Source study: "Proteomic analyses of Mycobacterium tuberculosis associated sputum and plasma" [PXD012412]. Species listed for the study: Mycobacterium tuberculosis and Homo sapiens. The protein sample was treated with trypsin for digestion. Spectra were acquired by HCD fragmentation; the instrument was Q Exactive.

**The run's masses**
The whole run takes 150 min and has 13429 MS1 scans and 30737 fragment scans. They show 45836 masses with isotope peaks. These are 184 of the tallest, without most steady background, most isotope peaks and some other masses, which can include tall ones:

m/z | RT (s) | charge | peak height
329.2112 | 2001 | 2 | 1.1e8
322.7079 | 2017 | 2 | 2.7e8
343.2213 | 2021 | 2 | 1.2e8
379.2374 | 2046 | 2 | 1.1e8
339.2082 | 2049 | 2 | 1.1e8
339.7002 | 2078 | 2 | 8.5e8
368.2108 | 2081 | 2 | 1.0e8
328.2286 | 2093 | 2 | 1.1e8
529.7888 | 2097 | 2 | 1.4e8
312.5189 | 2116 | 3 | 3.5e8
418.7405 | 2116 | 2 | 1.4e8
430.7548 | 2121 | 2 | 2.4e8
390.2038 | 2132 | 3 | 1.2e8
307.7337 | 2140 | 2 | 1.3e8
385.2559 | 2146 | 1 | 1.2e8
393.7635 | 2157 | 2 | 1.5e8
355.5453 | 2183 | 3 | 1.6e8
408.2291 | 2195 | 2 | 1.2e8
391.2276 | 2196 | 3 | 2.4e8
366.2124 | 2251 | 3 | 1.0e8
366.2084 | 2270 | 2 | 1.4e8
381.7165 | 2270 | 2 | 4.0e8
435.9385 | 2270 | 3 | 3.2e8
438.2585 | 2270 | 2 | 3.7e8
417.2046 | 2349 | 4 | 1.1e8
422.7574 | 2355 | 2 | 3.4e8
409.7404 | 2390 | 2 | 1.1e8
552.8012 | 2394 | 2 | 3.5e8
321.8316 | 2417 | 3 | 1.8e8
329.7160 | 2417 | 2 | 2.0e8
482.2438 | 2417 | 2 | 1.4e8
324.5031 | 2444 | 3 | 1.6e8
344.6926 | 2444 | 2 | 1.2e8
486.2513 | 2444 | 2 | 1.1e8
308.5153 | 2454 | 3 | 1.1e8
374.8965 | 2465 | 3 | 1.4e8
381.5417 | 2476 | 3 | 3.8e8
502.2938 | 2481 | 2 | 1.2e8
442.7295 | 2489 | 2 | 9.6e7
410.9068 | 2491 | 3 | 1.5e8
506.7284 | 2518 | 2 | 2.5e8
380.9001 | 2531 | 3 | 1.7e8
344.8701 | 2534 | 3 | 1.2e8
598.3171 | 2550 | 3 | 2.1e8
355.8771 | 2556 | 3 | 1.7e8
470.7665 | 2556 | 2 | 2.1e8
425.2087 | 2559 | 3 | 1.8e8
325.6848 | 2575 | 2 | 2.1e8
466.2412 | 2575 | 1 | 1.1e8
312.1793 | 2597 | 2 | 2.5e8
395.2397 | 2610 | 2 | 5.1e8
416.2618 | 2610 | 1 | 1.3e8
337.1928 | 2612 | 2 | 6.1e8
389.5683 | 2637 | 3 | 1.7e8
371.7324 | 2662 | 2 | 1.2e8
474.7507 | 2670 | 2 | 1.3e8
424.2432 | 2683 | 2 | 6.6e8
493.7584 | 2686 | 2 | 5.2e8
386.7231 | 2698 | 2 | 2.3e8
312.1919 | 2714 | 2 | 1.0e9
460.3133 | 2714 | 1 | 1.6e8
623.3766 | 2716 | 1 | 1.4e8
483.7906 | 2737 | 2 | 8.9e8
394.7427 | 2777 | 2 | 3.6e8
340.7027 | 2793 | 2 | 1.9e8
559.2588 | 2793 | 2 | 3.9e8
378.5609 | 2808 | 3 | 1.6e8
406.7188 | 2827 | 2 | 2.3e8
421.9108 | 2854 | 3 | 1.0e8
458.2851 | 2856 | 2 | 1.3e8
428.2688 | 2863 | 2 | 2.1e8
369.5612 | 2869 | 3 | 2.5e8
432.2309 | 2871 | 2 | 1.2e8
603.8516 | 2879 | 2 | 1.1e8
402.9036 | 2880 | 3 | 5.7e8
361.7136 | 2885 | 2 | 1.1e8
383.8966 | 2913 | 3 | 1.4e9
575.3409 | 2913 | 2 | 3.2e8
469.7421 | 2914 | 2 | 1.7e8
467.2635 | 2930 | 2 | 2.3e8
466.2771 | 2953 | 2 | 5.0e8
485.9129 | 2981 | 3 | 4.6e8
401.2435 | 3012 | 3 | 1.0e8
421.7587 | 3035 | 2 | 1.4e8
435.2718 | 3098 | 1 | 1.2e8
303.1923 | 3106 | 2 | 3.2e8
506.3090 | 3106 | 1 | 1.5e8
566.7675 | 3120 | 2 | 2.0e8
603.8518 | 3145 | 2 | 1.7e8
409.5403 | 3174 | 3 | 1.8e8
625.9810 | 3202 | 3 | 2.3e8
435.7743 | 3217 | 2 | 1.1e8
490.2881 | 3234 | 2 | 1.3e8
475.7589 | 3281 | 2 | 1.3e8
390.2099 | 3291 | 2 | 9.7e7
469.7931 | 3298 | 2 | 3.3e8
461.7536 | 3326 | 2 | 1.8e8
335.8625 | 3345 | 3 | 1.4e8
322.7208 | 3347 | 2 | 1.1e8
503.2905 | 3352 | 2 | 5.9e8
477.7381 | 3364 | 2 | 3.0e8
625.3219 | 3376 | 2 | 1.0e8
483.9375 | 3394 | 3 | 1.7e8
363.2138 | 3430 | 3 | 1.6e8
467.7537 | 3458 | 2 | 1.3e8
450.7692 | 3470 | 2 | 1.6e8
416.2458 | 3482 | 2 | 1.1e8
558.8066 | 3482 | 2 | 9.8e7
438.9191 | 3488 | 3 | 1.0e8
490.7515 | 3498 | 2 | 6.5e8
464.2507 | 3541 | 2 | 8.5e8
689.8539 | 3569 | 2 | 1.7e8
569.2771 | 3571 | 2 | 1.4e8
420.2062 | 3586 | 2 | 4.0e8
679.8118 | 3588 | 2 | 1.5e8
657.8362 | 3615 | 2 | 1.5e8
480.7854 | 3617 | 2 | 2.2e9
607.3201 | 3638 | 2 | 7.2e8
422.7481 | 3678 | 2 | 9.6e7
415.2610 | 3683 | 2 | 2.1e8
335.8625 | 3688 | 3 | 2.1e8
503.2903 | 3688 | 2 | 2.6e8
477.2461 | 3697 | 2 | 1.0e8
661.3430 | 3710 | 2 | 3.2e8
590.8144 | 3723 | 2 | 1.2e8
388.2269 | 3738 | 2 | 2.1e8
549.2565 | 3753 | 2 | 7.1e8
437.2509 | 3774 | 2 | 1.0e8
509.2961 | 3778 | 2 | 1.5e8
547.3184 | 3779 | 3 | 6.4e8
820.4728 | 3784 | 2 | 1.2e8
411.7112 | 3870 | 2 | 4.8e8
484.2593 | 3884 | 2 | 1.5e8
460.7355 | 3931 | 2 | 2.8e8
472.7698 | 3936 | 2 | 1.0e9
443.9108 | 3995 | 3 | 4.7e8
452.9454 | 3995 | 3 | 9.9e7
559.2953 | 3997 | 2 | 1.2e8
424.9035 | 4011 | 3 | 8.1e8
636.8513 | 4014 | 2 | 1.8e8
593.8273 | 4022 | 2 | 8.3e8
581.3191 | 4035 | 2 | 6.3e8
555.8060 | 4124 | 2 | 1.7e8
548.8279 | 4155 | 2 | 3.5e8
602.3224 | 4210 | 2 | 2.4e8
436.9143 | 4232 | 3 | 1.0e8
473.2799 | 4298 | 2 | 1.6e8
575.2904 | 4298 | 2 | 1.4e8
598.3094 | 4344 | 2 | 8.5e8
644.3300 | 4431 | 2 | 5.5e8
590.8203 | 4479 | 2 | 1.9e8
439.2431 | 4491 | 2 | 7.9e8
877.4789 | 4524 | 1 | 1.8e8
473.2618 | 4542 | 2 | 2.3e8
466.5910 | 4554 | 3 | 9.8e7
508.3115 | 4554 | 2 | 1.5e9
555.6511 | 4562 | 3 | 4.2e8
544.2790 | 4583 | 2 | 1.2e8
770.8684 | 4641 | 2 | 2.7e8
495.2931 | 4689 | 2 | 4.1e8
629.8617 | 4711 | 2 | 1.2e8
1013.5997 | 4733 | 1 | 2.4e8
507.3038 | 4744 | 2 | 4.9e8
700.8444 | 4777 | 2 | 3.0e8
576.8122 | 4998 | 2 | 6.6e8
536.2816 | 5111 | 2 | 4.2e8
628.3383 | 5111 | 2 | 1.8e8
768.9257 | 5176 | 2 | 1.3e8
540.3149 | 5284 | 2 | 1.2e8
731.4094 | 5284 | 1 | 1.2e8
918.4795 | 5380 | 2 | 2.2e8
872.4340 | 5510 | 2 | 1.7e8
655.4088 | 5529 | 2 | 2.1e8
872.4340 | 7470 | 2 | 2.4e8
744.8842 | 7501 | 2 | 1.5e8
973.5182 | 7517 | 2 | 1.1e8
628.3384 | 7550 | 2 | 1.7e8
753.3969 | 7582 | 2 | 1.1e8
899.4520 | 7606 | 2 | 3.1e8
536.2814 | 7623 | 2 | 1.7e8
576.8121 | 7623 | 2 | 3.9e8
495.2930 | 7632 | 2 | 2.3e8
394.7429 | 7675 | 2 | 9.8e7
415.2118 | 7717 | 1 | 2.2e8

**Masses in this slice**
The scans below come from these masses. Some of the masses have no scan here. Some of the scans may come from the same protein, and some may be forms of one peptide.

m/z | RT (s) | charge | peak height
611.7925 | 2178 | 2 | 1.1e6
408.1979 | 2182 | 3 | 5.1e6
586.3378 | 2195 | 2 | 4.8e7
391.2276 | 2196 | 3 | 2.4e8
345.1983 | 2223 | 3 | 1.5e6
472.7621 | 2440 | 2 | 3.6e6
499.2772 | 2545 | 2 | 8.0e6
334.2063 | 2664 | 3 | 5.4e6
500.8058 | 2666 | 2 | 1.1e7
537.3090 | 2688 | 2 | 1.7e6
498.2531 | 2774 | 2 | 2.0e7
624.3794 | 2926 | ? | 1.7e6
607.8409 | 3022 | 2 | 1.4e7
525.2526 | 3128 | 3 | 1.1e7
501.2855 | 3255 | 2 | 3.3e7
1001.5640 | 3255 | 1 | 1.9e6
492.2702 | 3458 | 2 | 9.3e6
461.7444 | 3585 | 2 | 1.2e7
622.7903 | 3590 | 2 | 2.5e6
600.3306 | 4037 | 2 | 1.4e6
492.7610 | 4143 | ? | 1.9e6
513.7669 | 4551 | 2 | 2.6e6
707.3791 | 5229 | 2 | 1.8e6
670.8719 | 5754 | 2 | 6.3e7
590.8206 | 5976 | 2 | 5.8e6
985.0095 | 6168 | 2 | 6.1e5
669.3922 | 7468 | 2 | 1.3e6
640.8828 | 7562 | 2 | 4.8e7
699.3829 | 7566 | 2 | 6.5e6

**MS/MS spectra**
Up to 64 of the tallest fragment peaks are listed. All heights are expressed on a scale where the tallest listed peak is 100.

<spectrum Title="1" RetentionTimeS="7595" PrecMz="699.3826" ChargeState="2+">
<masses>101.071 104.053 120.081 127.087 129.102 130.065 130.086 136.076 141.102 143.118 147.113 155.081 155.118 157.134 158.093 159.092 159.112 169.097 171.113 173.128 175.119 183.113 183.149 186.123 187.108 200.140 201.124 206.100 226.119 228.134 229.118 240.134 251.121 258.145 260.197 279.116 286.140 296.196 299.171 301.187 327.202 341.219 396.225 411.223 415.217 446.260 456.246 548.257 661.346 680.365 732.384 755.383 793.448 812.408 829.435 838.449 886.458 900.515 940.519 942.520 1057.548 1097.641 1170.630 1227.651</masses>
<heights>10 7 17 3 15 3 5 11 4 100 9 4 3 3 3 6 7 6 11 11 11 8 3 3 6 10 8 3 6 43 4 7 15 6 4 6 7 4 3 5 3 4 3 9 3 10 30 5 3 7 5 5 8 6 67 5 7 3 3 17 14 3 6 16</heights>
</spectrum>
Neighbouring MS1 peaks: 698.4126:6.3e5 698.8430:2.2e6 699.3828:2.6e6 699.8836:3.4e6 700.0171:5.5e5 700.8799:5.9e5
Top candidate: [Carbamidomethyl]-IGLDLPALNMQR
Assignment confidence: strong, 85%
Fragment annotation:
a(1) 143.118
y(7) 829.435
b(2) 228.134
b(4) 456.246
y(8) 942.520
y(11) 1227.651
y(9) 1057.548
b(1) 171.113
y(1) 175.119
immonium Q 101.071
a(2) 200.140
internal LD-CO 201.124
immonium M 104.053
internal GLD 286.140
y(7)-NH3 812.408
y(10) 1170.630
internal PA 169.097
y(6) 732.384
y(4) 548.257
internal LD 229.118
b(3) 341.219
internal PA-CO 141.102
y(1)-NH3 158.093
internal ALN 299.171
internal PALN 396.225
y(5) 661.346
y(7)++ 415.217

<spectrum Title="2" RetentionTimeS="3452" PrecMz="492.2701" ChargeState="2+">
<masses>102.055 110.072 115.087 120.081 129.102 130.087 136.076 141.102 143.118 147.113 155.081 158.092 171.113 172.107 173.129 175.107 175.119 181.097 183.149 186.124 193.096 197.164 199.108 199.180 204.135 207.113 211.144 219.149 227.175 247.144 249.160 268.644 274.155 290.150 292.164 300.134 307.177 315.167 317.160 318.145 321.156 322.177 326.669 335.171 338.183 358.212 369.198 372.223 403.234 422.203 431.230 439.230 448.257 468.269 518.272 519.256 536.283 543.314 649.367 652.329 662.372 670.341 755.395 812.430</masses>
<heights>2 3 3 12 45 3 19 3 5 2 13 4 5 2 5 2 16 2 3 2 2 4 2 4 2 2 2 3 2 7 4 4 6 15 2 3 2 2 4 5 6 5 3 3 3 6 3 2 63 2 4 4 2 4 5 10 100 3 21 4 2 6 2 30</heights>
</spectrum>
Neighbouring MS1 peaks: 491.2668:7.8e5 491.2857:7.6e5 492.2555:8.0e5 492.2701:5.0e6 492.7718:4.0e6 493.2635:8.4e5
Top candidate: [Carbamyl]-KYLPTYR
Assignment confidence: strong, 90%
Fragment annotation:
y(4) 536.283
y(6) 812.430
y(5) 649.367
immonium Y 136.076
y(1) 175.119
y(4)-NH3 519.256
y(2)-NH3 321.156
b(2)-NH3 318.145
y(4)-H2O 518.272
internal PT-CO 171.113
y(1)-NH3 158.092
y(3) 439.230
y(4)++ 268.644
b(3)-NH3 431.230
b(2)-H2O 317.160
internal LP-CO 183.149
b(2) 335.171
y(2) 338.183
internal PT-H2O 181.097
a(2) 307.177
b(5)-NH3++ 315.167
internal LP 211.144
y(3)-NH3 422.203
b(1) 172.107
b(3) 448.257
internal PT 199.108

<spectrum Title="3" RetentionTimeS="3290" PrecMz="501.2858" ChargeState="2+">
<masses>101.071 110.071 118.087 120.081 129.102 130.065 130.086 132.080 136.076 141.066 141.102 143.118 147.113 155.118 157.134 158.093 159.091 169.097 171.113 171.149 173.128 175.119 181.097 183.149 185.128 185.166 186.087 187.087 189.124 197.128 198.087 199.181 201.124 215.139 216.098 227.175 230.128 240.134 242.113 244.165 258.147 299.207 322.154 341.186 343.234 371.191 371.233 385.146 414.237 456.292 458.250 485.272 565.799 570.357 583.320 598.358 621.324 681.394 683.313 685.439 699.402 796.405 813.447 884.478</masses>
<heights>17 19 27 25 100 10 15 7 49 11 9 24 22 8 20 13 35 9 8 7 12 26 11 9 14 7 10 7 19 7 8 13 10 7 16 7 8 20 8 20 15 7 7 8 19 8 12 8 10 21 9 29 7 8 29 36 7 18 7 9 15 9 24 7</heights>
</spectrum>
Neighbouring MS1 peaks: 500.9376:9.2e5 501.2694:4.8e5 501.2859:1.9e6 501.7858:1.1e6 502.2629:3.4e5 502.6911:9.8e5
Top candidate: KVADALTNAV
Assignment confidence: very strong, 99%
Fragment annotation:
b(6) 598.358
b(5) 485.272
y(1) 118.087
b(8) 813.447
y(2) 189.124
b(7)-H2O 681.394
b(7) 699.402
b(4) 414.237
y(2)-H2O 171.113
internal ADAL 371.191
b(3) 299.207
b(9) 884.478

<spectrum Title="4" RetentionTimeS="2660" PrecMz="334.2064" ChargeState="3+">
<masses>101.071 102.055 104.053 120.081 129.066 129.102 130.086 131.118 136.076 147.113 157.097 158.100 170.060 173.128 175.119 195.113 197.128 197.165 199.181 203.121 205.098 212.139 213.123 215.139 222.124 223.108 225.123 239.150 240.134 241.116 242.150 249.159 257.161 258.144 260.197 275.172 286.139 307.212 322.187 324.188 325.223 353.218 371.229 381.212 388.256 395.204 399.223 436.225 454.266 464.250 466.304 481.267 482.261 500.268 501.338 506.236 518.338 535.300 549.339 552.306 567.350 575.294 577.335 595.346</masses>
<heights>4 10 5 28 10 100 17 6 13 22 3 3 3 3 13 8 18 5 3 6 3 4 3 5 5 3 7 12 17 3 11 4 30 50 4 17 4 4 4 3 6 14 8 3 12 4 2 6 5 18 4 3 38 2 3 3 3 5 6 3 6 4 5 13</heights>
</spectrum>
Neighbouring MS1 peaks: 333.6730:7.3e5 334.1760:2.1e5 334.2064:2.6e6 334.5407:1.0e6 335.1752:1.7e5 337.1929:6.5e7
Top candidate: ELKELIQK
Assignment confidence: very strong, 98%
Fragment annotation:
y(1)-H2O 129.102
y(2)-NH3 258.144
b(4)-H2O 482.261
y(2)-H2O 257.161
y(1) 147.113
y(2) 275.172
y(1)-NH3 130.086
b(3)-H2O 353.218
b(5)-H2O 595.346
y(3) 388.256
a(1) 102.055
b(3) 371.229
b(2)-H2O 225.123
a(2) 215.139
immonium Q 101.071
y(4) 501.338
b(4) 500.268

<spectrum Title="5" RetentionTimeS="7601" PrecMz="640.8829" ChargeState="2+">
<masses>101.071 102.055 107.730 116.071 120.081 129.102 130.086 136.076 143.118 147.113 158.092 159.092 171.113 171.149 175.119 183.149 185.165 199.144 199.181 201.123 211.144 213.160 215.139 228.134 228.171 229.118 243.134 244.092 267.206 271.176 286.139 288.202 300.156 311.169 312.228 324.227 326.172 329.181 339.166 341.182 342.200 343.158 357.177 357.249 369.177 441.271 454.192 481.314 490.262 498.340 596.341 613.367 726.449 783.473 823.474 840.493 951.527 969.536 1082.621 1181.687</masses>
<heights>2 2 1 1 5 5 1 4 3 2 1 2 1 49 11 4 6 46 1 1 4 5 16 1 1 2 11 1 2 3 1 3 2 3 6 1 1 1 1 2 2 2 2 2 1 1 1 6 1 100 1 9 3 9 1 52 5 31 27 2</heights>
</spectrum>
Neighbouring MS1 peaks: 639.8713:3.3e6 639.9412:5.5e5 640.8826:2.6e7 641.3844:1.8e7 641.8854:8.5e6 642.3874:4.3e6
Top candidate: VVLEGGIDPILR
Assignment confidence: very strong, 99%
Fragment annotation:
y(4) 498.340
y(8) 840.493
a(2) 171.149
b(2) 199.144
y(9) 969.536
y(10) 1082.621
internal LE-CO 215.139
y(1) 175.119
internal LE 243.134
y(5) 613.367
y(7) 783.473
b(3) 312.228
y(4)-NH3 481.314
internal VL-CO 185.165
y(9)-H2O 951.527
internal VL 213.160
internal PI 211.144
internal PI-CO 183.149
y(6) 726.449
y(2)-NH3 271.176
y(2) 288.202
internal GI-CO 143.118
internal LEG 300.156
immonium E 102.055
internal GGID 343.158
internal ID 229.118
internal LEGG 357.177
internal VLE 342.200
y(11) 1181.687
internal GID 286.139
y(5)-NH3 596.341
internal PIL 324.227
internal GGI 228.134
y(1)-NH3 158.092
b(4) 441.271
internal GI 171.113
internal IDP 326.172
y(8)-NH3 823.474
internal ID-CO 201.123
internal EGG 244.092

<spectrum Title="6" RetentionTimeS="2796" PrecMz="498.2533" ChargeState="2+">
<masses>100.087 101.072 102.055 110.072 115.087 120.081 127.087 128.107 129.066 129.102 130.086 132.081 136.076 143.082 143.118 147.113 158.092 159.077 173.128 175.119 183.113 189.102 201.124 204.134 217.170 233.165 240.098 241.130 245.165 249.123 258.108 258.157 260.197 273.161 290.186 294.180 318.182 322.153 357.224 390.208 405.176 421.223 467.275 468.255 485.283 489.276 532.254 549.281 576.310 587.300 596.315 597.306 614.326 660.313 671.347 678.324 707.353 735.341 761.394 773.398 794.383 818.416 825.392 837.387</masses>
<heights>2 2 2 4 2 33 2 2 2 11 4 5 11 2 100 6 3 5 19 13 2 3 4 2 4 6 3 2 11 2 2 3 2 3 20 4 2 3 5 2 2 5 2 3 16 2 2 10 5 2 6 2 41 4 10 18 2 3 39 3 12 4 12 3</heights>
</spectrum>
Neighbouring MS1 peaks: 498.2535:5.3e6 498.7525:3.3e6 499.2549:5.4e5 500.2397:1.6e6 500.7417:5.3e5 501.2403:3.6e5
Top candidate: no reliable match

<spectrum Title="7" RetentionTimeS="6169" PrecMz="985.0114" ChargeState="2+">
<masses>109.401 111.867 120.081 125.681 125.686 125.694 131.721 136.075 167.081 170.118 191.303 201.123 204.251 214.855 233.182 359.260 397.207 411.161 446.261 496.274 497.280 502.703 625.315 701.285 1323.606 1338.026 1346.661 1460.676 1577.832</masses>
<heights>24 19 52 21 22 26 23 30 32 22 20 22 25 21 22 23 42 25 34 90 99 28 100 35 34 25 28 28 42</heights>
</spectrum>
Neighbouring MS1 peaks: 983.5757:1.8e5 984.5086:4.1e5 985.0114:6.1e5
Top candidate: KEGEWKIMLLDEFTTK at M+1
Assignment confidence: weak, 55%
Fragment annotation:
y(5) 625.315
y(4) 496.274
immonium F 120.081

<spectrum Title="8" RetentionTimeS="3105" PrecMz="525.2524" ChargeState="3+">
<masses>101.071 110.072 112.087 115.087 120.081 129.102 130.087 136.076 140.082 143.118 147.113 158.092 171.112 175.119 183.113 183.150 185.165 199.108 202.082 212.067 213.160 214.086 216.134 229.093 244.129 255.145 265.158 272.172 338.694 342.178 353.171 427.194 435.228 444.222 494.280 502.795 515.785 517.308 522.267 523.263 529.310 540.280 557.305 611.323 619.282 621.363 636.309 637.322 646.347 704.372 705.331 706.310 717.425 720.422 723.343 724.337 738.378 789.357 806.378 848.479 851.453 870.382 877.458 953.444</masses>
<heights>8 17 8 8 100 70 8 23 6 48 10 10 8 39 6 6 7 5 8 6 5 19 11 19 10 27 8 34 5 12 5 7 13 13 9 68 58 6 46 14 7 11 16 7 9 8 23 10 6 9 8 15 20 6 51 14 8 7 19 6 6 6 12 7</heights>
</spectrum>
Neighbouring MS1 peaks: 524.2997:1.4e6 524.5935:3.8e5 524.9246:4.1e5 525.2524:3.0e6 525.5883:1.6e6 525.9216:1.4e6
Top candidate: SKNNIFM[Oxidation]SNSYPR
Assignment confidence: very strong, 98%
Fragment annotation:
immonium F 120.081
y(6) 723.343
y(4) 522.267
y(1) 175.119
y(2) 272.172
y(2)-NH3 255.145
immonium Y 136.076
y(5) 636.309
y(7)-CH4SO 806.378
internal NN 229.093
b(5) 557.305
y(6)-NH3 706.310
b(4) 444.222
internal NNI 342.178
b(5)-NH3 540.280
b(2) 216.134
y(1)-NH3 158.092
y(5)-NH3 619.282
b(6) 704.372
internal SN 202.082
y(6)-H2O 705.331
immonium R-NH3 112.087
y(8)-CH4SO 953.444
a(5) 529.310
b(4)-NH3 427.194
y(7) 870.382
y(6)-H2O++ 353.171
b(2)-NH3 199.108

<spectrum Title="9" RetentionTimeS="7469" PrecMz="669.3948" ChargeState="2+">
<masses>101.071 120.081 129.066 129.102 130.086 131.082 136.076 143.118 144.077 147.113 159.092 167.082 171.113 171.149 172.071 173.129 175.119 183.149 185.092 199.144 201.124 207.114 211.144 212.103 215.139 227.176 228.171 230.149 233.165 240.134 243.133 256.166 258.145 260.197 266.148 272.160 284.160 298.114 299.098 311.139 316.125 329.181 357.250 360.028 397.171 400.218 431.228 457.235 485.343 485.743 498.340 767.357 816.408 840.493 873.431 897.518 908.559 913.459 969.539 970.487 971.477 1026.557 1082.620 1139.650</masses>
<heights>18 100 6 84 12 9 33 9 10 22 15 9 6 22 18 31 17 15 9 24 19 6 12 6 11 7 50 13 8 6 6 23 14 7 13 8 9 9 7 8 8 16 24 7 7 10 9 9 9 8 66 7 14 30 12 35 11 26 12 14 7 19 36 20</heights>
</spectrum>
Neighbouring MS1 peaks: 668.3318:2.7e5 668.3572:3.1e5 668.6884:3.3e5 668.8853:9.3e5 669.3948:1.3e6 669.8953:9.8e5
Top candidate: VVLEGGID[Carbamidomethyl]PILR
Assignment confidence: very weak, 30%
Fragment annotation:
y(4) 498.340
y(8) 897.518
y(7) 840.493
b(2) 199.144
a(2) 171.149
y(10) 1139.650
y(9) 1026.557
y(1) 175.119

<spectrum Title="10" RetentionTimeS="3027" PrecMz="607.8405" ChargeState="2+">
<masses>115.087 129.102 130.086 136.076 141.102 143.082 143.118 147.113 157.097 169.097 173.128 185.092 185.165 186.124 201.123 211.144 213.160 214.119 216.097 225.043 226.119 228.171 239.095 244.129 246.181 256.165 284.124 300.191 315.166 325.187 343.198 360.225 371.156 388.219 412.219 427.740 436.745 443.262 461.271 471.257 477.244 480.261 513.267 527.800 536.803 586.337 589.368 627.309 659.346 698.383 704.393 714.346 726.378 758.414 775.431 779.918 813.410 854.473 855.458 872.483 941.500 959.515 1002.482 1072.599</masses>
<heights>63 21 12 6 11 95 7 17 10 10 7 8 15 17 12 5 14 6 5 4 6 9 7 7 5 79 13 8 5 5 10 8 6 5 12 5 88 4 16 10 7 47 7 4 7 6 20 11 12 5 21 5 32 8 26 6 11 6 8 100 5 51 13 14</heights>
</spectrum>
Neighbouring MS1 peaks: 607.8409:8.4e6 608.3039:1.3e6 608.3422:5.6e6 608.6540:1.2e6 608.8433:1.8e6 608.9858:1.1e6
Top candidate: [Carbamyl]-VLSPADKTNVK
Assignment confidence: strong, 85%
Fragment annotation:
y(8) 872.483
b(1) 143.082
y(8)++ 436.745
b(2) 256.165
a(1) 115.087
y(9) 959.515
y(9)++ 480.261
y(7) 775.431
y(1)-H2O 129.102
y(6) 704.393
y(5) 589.368
internal NV-CO 186.124
y(1) 147.113
y(4) 461.271
y(10) 1072.599
internal PAD 284.124
internal PADK 412.219
internal LS 201.123
y(1)-NH3 130.086
internal PA-CO 141.102
internal PADKTN 627.309
y(9)-H2O++ 471.257
internal SP-CO 157.097
b(3) 343.198
internal PA 169.097
a(2) 228.171
y(3) 360.225
b(8) 855.458
internal SP 185.092
internal PADKT 513.267
internal LS-CO 173.128
y(10)++ 536.803
internal DK 244.129
y(8)-H2O 854.473
internal SPAD 371.156
internal NV 214.119
y(8)-H2O++ 427.740
y(7)++ 388.219
b(3)-H2O 325.187
internal TN 216.097
y(2) 246.181
internal ADK 315.166
y(9)-H2O 941.500
y(4)-H2O 443.262
y(10)-H2O++ 527.800

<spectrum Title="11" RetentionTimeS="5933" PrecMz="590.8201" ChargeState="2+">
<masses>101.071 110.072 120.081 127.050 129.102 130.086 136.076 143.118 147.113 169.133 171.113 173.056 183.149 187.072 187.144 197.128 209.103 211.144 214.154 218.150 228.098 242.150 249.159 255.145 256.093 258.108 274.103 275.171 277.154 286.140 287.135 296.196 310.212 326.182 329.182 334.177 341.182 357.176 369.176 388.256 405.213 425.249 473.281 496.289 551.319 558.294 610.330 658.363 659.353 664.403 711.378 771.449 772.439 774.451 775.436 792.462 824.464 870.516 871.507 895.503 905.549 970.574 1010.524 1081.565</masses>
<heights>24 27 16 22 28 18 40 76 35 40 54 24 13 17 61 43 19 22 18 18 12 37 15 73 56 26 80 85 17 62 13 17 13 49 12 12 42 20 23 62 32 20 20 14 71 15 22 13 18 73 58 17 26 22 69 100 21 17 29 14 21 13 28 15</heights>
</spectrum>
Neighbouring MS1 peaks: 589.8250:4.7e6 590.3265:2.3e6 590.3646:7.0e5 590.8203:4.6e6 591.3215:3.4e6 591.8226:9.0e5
Top candidate: VADALTNAVAHV
Assignment confidence: very strong, 99%
Fragment annotation:
a(2) 143.118
y(2) 255.145
b(3) 286.140
y(7) 711.378
b(2) 171.113
y(3) 326.182
internal AVA 242.150
y(10) 1010.524
immonium H 110.072
internal ADA 258.108
y(6) 610.330
y(8) 824.464
y(4) 425.249
b(4) 357.176
y(11) 1081.565
y(9) 895.503
y(5) 496.289
internal TNA 287.135
a(4) 329.182

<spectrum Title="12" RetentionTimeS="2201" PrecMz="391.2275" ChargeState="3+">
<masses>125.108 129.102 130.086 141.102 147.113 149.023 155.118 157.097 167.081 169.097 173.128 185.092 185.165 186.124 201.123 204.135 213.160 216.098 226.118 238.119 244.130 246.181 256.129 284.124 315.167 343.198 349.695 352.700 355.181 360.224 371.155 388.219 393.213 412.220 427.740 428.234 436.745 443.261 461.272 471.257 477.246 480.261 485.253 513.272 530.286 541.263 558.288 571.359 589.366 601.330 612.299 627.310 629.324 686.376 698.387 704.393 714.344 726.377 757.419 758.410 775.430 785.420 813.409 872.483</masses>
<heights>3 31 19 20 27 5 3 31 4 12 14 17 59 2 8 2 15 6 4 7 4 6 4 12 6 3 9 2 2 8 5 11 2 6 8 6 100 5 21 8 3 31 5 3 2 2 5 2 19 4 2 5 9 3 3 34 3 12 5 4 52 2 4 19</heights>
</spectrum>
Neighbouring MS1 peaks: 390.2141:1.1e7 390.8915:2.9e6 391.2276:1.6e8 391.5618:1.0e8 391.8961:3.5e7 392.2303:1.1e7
Relative to scan 10, this peptide measures about 43.01 Da lighter. Shared peaks include scan 10's y(4), y(5), y(6), y(7), y(7)++, y(8), y(8)++ and y(9)++. Shifted by that mass: scan 10's b(2) to 213.160.
Top candidate: VLSPADKTNVK
Assignment confidence: very strong, 99%
Fragment annotation:
y(8)++ 436.745
a(2) 185.165
y(7) 775.430
y(6) 704.393
y(9)++ 480.261
y(1)-H2O 129.102
internal SP-CO 157.097
y(1) 147.113
y(4) 461.272
internal PA-CO 141.102
y(8) 872.483
y(5) 589.366
y(1)-NH3 130.086
internal SP 185.092
b(2) 213.160
internal LS-CO 173.128
internal PA 169.097
internal PAD 284.124
y(7)++ 388.219
y(9)-H2O++ 471.257
internal LS 201.123
y(3) 360.224
y(8)-H2O++ 427.740
internal SPA-H2O 238.119
internal PADK 412.220
internal ADK 315.167
internal TN 216.098
y(2) 246.181
y(8)-NH3++ 428.234
internal SPAD 371.155
y(4)-H2O 443.261
internal PADKTN 627.310
y(7)-H2O 757.419
internal SP-H2O 167.081
internal DK 244.130
internal SPA 256.129
y(7)-NH3 758.410
y(6)-H2O 686.376
y(3)-NH3 343.198
y(6)++ 352.700
y(5)-H2O 571.359

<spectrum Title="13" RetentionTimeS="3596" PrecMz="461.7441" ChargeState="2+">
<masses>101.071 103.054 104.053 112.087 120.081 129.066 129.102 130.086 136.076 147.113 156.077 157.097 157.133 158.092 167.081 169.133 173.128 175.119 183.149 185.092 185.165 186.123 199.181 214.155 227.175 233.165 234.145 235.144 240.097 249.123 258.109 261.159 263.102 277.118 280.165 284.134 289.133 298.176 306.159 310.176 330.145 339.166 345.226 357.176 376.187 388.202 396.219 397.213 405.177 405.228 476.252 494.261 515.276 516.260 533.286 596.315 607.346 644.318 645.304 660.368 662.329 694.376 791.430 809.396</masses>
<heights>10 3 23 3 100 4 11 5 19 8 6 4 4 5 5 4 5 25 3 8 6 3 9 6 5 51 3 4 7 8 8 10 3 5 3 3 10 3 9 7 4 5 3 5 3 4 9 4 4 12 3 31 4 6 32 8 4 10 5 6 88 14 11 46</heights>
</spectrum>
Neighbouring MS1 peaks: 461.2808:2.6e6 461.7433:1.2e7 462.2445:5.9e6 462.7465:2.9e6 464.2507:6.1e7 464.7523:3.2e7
Top candidate: LFEQVMR
Assignment confidence: very strong, 99%
Fragment annotation:
immonium F 120.081
y(5) 662.329
a(2) 233.165
y(6) 809.396
y(4) 533.286
y(1) 175.119
immonium M 104.053
y(3) 405.228
y(5)-H2O 644.318
immonium Q 101.071
y(2)-NH3 289.133
b(2) 261.159
y(2) 306.159
internal EQ 258.109
internal FE-CO 249.123
internal EQ-H2O 240.097
y(4)-NH3 516.260
internal EQV 357.176
y(1)-NH3 158.092
internal FE 277.118
y(5)-NH3 645.304
internal EQV-H2O 339.166
y(4)-H2O 515.276
internal FEQ 405.177
y(3)-NH3 388.202
immonium R-NH3 112.087
Looks chimeric with: MPSLPSYK, 2+, precursor 461.74. Ions: y(1) 147.113, y(2) 310.176, y(4) 494.261, y(5) 607.346, y(6) 694.376, y(7) 791.430

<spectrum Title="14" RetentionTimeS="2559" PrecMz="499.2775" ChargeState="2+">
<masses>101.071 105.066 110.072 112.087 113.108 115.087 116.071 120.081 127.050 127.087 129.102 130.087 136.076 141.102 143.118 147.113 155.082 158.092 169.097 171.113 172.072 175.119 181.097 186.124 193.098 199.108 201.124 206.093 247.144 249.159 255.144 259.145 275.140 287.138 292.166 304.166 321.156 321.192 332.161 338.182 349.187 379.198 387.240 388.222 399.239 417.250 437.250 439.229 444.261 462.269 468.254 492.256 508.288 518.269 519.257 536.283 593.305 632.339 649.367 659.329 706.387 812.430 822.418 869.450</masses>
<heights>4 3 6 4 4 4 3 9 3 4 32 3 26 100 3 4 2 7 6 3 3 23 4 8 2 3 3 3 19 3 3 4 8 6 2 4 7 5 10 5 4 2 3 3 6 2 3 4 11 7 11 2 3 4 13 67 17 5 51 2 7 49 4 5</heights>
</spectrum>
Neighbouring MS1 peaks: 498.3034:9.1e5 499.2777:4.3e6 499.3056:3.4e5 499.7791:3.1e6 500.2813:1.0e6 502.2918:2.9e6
Against scan 2, the neutral mass is about 14.01 Da heavier. The peaks in common include scan 2's y(1), y(2), y(3), y(4), y(5) and y(6). Moved by the same mass: scan 2's b(1) to 186.124, b(2) to 349.187, b(3) to 462.269.
Top candidate: [Carbamidomethyl]-KYLPTYR
Assignment confidence: moderate, 80%
Next best: K[Carbamidomethyl]YLPTYR [very weak, 10%]
The fragments leave the site open.
Fragment annotation for the leading candidate:
y(4) 536.283
y(5) 649.367
y(6) 812.430
immonium Y 136.076
y(1) 175.119
y(4)-NH3 519.257
b(3)-H2O 444.261
b(2)-NH3 332.161
b(1) 186.124
y(1)-NH3 158.092
b(3) 462.269
y(2)-NH3 321.156
a(2) 321.192
y(5)-NH3 632.339
y(2) 338.182
y(4)-H2O 518.269
internal PT-H2O 181.097
immonium R-NH3 112.087
y(3) 439.229
b(2) 349.187
internal PT 199.108
internal PT-CO 171.113

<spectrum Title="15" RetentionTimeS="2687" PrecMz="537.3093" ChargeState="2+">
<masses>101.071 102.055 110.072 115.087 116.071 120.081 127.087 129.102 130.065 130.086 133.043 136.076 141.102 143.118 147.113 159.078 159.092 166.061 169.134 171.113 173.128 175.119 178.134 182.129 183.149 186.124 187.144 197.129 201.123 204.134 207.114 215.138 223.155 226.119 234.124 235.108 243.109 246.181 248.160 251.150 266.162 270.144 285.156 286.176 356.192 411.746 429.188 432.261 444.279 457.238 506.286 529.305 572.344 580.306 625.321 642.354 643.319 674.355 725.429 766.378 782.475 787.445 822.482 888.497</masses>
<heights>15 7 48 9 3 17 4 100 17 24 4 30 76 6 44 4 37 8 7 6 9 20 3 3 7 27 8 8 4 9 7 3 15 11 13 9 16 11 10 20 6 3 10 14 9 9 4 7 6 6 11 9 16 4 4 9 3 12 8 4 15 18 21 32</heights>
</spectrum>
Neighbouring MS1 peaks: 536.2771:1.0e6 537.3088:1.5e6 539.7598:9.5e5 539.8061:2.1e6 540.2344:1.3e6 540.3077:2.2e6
Top candidate: K[Carbamidomethyl]TINQWVK
Assignment confidence: weak, 45%
Next best: [Carbamidomethyl]-KTINQWVK [weak, 40%]
The fragments leave the site open.
Fragment annotation for the leading candidate:
y(1)-H2O 129.102
y(1) 147.113
immonium W 159.092
y(7) 888.497
y(1)-NH3 130.086
y(6) 787.445
immonium Q 101.071
y(5) 674.355
y(2) 246.181
b(5) 642.354
internal INQ 356.192
y(3) 432.261
internal TINQ 457.238
internal NQW 429.188
b(2)-NH3 270.144

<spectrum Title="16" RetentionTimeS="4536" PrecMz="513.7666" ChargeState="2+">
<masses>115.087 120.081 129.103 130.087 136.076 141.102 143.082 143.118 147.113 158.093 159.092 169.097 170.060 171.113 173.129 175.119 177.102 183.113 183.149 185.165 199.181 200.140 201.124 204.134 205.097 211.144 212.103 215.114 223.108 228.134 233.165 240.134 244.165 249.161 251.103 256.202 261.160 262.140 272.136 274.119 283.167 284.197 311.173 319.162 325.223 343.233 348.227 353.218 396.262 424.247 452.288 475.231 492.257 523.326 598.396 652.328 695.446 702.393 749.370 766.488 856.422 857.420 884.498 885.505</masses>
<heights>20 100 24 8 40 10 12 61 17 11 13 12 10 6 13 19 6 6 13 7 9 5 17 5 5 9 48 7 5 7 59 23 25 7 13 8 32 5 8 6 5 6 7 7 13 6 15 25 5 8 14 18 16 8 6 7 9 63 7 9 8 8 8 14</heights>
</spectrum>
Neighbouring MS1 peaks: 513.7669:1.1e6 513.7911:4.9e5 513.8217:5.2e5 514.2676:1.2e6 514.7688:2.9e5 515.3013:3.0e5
Top candidate: [Carbamidomethyl]-IGFGSFVDK
Assignment confidence: weak, 55%
Fragment annotation:
immonium F 120.081
a(1) 143.118
y(1)-H2O 129.103
y(1) 147.113
y(8) isotope 857.420
y(8) 856.422
y(1)-NH3 130.087
b(2) 228.134
y(6) 652.328
b(1) 171.113
y(2) 262.140
a(2) 200.140

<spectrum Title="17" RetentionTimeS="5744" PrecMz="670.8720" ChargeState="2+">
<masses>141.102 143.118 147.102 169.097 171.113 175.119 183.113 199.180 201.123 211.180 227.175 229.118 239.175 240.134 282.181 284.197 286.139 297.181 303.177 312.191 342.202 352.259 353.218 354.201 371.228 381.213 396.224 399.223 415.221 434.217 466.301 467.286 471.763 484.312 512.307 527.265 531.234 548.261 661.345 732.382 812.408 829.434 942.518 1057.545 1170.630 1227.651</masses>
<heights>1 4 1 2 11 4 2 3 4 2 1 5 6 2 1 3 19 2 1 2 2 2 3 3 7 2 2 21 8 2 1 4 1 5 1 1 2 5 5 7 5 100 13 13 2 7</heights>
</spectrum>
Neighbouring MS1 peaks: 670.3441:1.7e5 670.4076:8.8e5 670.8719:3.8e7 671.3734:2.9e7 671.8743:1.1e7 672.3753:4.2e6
Compared with scan 1, this peptide measures about 57.02 Da lighter. Shared peaks include that scan's y(5), y(6), y(7), y(7)++, y(8), y(9), y(10) and y(11). Shifted by that mass: scan 1's b(2) to 171.113, b(3) to 284.197, b(4) to 399.223.
Top candidate: IGLDLPALNMQR
Assignment confidence: very strong, 99%
Fragment annotation:
y(7) 829.434
b(4) 399.223
internal GLD 286.139
y(8) 942.518
y(9) 1057.545
b(2) 171.113
y(7)++ 415.221
a(4) 371.228
y(11) 1227.651
y(6) 732.382
y(7)-NH3 812.408
internal LD 229.118
a(5) 484.312
y(5) 661.345
y(4) 548.261
y(1) 175.119
a(2) 143.118
internal LD-CO 201.123
b(3) 284.197
internal PA 169.097
internal LDL 342.202
y(3) 434.217
internal PALN 396.224
y(10) 1170.630
b(4)-H2O 381.213
y(4)-NH3 531.234
internal LPA 282.181
internal PALNM 527.265
y(2) 303.177
internal PA-CO 141.102
b(5) 512.307
y(8)++ 471.763

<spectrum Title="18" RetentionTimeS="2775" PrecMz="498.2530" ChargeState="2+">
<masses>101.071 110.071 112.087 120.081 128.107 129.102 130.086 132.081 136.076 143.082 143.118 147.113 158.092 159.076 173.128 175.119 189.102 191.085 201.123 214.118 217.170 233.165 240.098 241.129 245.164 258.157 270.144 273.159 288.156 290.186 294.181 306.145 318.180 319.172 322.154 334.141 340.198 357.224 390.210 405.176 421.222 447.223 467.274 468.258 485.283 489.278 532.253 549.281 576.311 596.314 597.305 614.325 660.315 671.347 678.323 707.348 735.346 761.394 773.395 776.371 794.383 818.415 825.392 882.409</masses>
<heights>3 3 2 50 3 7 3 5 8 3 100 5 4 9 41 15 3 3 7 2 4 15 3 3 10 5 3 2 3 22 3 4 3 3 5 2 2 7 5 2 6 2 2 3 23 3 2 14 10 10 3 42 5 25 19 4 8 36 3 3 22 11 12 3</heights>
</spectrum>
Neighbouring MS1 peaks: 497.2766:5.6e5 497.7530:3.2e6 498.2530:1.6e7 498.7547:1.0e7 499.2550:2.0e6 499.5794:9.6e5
Top candidate: [Carbamidomethyl]-LFEQVM[Oxidation]R
Assignment confidence: moderate, 75%
Fragment annotation:
a(1) 143.118
immonium F 120.081
y(5)-CH4SO 614.325
y(6)-CH4SO 761.394
y(4)-CH4SO 485.283
a(2) 290.186
y(5) 678.323
y(1) 175.119
y(4) 549.281
y(6) 825.392
y(3)-CH4SO 357.224
y(3) 421.222
y(2)-CH4SO 258.157
y(5)-H2O 660.315
y(2) 322.154
y(1)-NH3 158.092
b(2) 318.180
immonium Q 101.071
immonium R-NH3 112.087
internal FEQ 405.176
b(3) 447.223
y(4)-NH3 532.253

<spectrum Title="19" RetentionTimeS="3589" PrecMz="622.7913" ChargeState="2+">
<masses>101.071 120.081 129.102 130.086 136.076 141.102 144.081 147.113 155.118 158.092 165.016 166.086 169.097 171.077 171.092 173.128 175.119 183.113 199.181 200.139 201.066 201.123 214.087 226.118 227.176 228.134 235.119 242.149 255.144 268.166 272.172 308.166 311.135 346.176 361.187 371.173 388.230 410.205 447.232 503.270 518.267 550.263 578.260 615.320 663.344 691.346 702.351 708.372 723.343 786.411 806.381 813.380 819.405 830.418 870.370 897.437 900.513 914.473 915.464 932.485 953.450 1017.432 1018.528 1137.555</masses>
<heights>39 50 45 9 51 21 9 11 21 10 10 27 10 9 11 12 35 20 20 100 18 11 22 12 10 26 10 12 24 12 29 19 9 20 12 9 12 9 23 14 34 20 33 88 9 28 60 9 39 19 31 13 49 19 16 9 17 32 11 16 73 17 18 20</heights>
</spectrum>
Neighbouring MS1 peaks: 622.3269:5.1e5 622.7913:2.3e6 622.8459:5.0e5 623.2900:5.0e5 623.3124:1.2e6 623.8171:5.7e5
Relative to scan 8, this peptide measures about 329.17 Da lighter. The peaks in common include scan 8's y(1), y(2), y(6) and y(7). Shifted by that mass: scan 8's b(5) to 228.134 (b(2) here).
Top candidate: NIFM[Oxidation]SNSYPR
Assignment confidence: moderate, 80%
Fragment annotation:
a(2) 200.139
y(8)-CH4SO 953.450
immonium Y 136.076
immonium F 120.081
y(6) 723.343
y(1) 175.119
y(7)-CH4SO 806.381
y(2) 272.172
b(2) 228.134
y(2)-NH3 255.144
y(7) 870.370
y(1)-NH3 158.092

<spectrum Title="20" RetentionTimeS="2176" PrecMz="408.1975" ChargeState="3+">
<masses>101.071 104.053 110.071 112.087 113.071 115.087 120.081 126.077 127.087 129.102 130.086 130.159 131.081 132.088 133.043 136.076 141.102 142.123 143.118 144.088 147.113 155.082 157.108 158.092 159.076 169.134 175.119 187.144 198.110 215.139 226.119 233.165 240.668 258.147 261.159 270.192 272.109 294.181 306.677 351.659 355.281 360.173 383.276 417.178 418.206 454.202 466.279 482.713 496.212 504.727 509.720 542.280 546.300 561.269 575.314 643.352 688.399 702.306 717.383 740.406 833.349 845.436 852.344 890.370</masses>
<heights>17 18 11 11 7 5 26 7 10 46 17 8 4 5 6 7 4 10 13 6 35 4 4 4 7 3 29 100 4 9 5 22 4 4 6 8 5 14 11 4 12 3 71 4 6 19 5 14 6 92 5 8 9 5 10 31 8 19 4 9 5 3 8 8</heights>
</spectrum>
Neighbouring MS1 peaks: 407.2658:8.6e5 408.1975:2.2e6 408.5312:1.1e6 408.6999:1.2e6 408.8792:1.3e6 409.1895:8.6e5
Top candidate: TITGMC[Carbamidomethyl]NNRR
Assignment confidence: very strong, 99%
Fragment annotation:
a(2) 187.144
y(8)++ 504.727
y(1) 175.119
y(7)++ 454.202
y(5)-NH3 702.306
immonium M 104.053
immonium R-NH3 112.087
b(2) 215.139
y(4)-NH3 542.280
y(7)-NH3 890.370
immonium C(cam) 133.043
y(8)-NH3++ 496.212
y(6)-NH3 833.349
y(9)++ 561.269
y(1)-H2O 157.108
y(5)-NH3++ 351.659
y(1)-NH3 158.092
y(6)-NH3++ 417.178
y(5)++ 360.173

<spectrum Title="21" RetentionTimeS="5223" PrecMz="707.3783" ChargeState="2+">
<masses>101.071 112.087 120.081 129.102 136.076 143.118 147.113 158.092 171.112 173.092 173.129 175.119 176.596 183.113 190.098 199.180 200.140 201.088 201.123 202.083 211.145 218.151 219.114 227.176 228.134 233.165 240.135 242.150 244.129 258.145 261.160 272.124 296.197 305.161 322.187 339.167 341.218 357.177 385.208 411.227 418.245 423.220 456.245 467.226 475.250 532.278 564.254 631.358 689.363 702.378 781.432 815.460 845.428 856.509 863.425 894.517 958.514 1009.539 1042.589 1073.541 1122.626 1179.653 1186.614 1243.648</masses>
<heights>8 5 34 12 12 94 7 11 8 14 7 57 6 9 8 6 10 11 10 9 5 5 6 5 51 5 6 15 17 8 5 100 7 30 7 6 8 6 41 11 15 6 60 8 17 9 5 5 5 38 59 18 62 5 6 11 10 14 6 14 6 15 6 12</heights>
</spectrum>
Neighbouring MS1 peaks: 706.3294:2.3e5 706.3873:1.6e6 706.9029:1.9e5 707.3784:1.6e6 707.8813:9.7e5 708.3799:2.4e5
Relative to scan 1, the neutral mass is about 15.99 Da heavier. Shared peaks include that scan's b(1), b(2), b(3), b(4) and y(1). Moved by the same mass, divided by the ion's charge: that scan's y(4) to 564.254, y(7) to 845.428, y(7)++ to 423.220, y(8) to 958.514, y(9) to 1073.541.
Top candidate: [Carbamidomethyl]-IGLDLPALNM[Oxidation]QR
Assignment confidence: strong, 85%
Fragment annotation:
a(1) 143.118
y(7) 845.428
b(4) 456.245
y(7)-CH4SO 781.432
y(1) 175.119
b(2) 228.134
y(11)-CH4SO 1179.653
y(9) 1073.541
y(9)-CH4SO 1009.539
y(11) 1243.648
y(8)-CH4SO 894.517
y(1)-NH3 158.092
y(8) 958.514
a(2) 200.140
b(3) 341.218
b(1) 171.112
immonium Q 101.071
y(10)-CH4SO 1122.626
y(10) 1186.614
y(7)++ 423.220
immonium R-NH3 112.087
y(4) 564.254

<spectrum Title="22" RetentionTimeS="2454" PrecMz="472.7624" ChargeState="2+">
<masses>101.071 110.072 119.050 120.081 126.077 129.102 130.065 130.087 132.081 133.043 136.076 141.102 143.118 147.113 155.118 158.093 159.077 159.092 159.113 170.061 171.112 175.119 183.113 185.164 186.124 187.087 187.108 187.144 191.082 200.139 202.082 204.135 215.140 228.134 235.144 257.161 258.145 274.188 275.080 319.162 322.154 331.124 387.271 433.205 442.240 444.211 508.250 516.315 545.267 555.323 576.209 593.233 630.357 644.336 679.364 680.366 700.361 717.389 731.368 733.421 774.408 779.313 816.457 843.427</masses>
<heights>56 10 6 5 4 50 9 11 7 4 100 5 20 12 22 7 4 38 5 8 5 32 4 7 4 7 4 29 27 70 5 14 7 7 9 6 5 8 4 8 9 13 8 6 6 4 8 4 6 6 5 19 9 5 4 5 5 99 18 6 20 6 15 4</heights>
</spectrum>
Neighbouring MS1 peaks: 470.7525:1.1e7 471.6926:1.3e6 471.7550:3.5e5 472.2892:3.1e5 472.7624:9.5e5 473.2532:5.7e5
Top candidate: no confident match

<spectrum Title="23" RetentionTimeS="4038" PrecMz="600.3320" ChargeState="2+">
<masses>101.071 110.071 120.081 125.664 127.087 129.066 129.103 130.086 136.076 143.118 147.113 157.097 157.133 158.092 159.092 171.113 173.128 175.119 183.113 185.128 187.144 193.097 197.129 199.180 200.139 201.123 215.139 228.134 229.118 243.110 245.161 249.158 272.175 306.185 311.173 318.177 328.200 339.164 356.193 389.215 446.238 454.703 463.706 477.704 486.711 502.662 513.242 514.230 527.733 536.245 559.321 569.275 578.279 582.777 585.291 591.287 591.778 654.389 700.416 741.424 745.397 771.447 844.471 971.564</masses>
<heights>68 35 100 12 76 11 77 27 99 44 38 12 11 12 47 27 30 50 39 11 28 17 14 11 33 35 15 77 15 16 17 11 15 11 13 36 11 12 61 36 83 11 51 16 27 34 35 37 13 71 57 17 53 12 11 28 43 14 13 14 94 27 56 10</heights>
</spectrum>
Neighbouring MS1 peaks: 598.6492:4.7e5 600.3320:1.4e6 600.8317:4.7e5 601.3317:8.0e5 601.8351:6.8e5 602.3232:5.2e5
Top candidate: AGVQVWLGANGK
Assignment confidence: very strong, 99%
Fragment annotation:
y(7) 745.397
y(5) 446.238
b(3) 228.134
y(1)-H2O 129.103
a(2) 101.071
b(4) 356.193
y(6) 559.321
y(8) 844.471
immonium W 159.092
y(1) 147.113
y(3) 318.177
y(4) 389.215
a(3) 200.139
y(1)-NH3 130.086
internal GAN 243.110
b(4)-NH3 339.164
b(2) 129.066
a(4) 328.200

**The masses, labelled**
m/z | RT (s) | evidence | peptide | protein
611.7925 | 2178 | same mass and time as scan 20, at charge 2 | TITGMC[Carbamidomethyl]NNRR | MPO
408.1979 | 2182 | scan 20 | TITGMC[Carbamidomethyl]NNRR | MPO
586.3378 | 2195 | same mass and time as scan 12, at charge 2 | VLSPADKTNVK | HBA1 (or a close relative)
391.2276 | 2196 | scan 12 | VLSPADKTNVK | HBA1 (or a close relative)
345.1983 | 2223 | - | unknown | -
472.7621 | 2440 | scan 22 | unknown | -
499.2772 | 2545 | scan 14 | [Carbamidomethyl]-KYLPTYR (site uncertain) | MPO
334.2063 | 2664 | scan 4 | ELKELIQK | S100A6 (or a close relative)
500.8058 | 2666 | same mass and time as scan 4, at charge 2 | ELKELIQK | S100A6 (or a close relative)
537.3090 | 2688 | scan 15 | K[Carbamidomethyl]TINQWVK (site uncertain) | SERPINB1
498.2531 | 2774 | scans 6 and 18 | [Carbamidomethyl]-LFEQVM[Oxidation]R (uncertain) | MPO, if the peptide is right
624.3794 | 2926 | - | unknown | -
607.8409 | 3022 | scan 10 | [Carbamyl]-VLSPADKTNVK | HBA1 (or a close relative)
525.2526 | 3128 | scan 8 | SKNNIFM[Oxidation]SNSYPR | MPO
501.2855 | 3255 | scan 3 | KVADALTNAV | HBA1 (or a close relative)
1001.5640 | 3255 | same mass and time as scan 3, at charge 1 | KVADALTNAV | HBA1 (or a close relative)
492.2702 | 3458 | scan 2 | [Carbamyl]-KYLPTYR | MPO
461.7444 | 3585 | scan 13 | LFEQVMR | MPO
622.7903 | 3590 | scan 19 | NIFM[Oxidation]SNSYPR (uncertain) | MPO, if the peptide is right
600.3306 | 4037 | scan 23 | AGVQVWLGANGK | FCGBP
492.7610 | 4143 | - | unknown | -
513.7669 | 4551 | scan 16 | [Carbamidomethyl]-IGFGSFVDK (uncertain) | ITGB2 (or a close relative), if the peptide is right
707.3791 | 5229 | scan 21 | [Carbamidomethyl]-IGLDLPALNM[Oxidation]QR | MPO
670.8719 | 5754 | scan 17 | IGLDLPALNMQR | MPO
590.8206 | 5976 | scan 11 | VADALTNAVAHV | HBA1 (or a close relative)
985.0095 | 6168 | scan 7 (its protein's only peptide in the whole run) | KEGEWKIMLLDEFTTK at M+1 (uncertain) | STXBP3, if the peptide is right (rests on one peptide)
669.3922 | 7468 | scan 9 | VVLEGGID[Carbamidomethyl]PILR (only a guess) | MPO, if the peptide is right
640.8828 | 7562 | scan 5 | VVLEGGIDPILR | MPO
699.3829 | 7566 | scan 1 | [Carbamidomethyl]-IGLDLPALNMQR | MPO

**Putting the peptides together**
- Scans 1, 2, 5, 8, 13, 14, 17, 20 and 21: 6 peptides of Myeloperoxidase (MPO, P05164). These scans cover residues 175-184, 474-480, 537-548, 572-590 and 713-725 of its 745 residues. Scans 9, 18 and 19 may belong here too.
- Scans 3, 10, 11 and 12: 3 peptides of Hemoglobin subunit alpha (HBA1, P69905). These scans cover residues 2-12 and 62-74 of its 142 residues.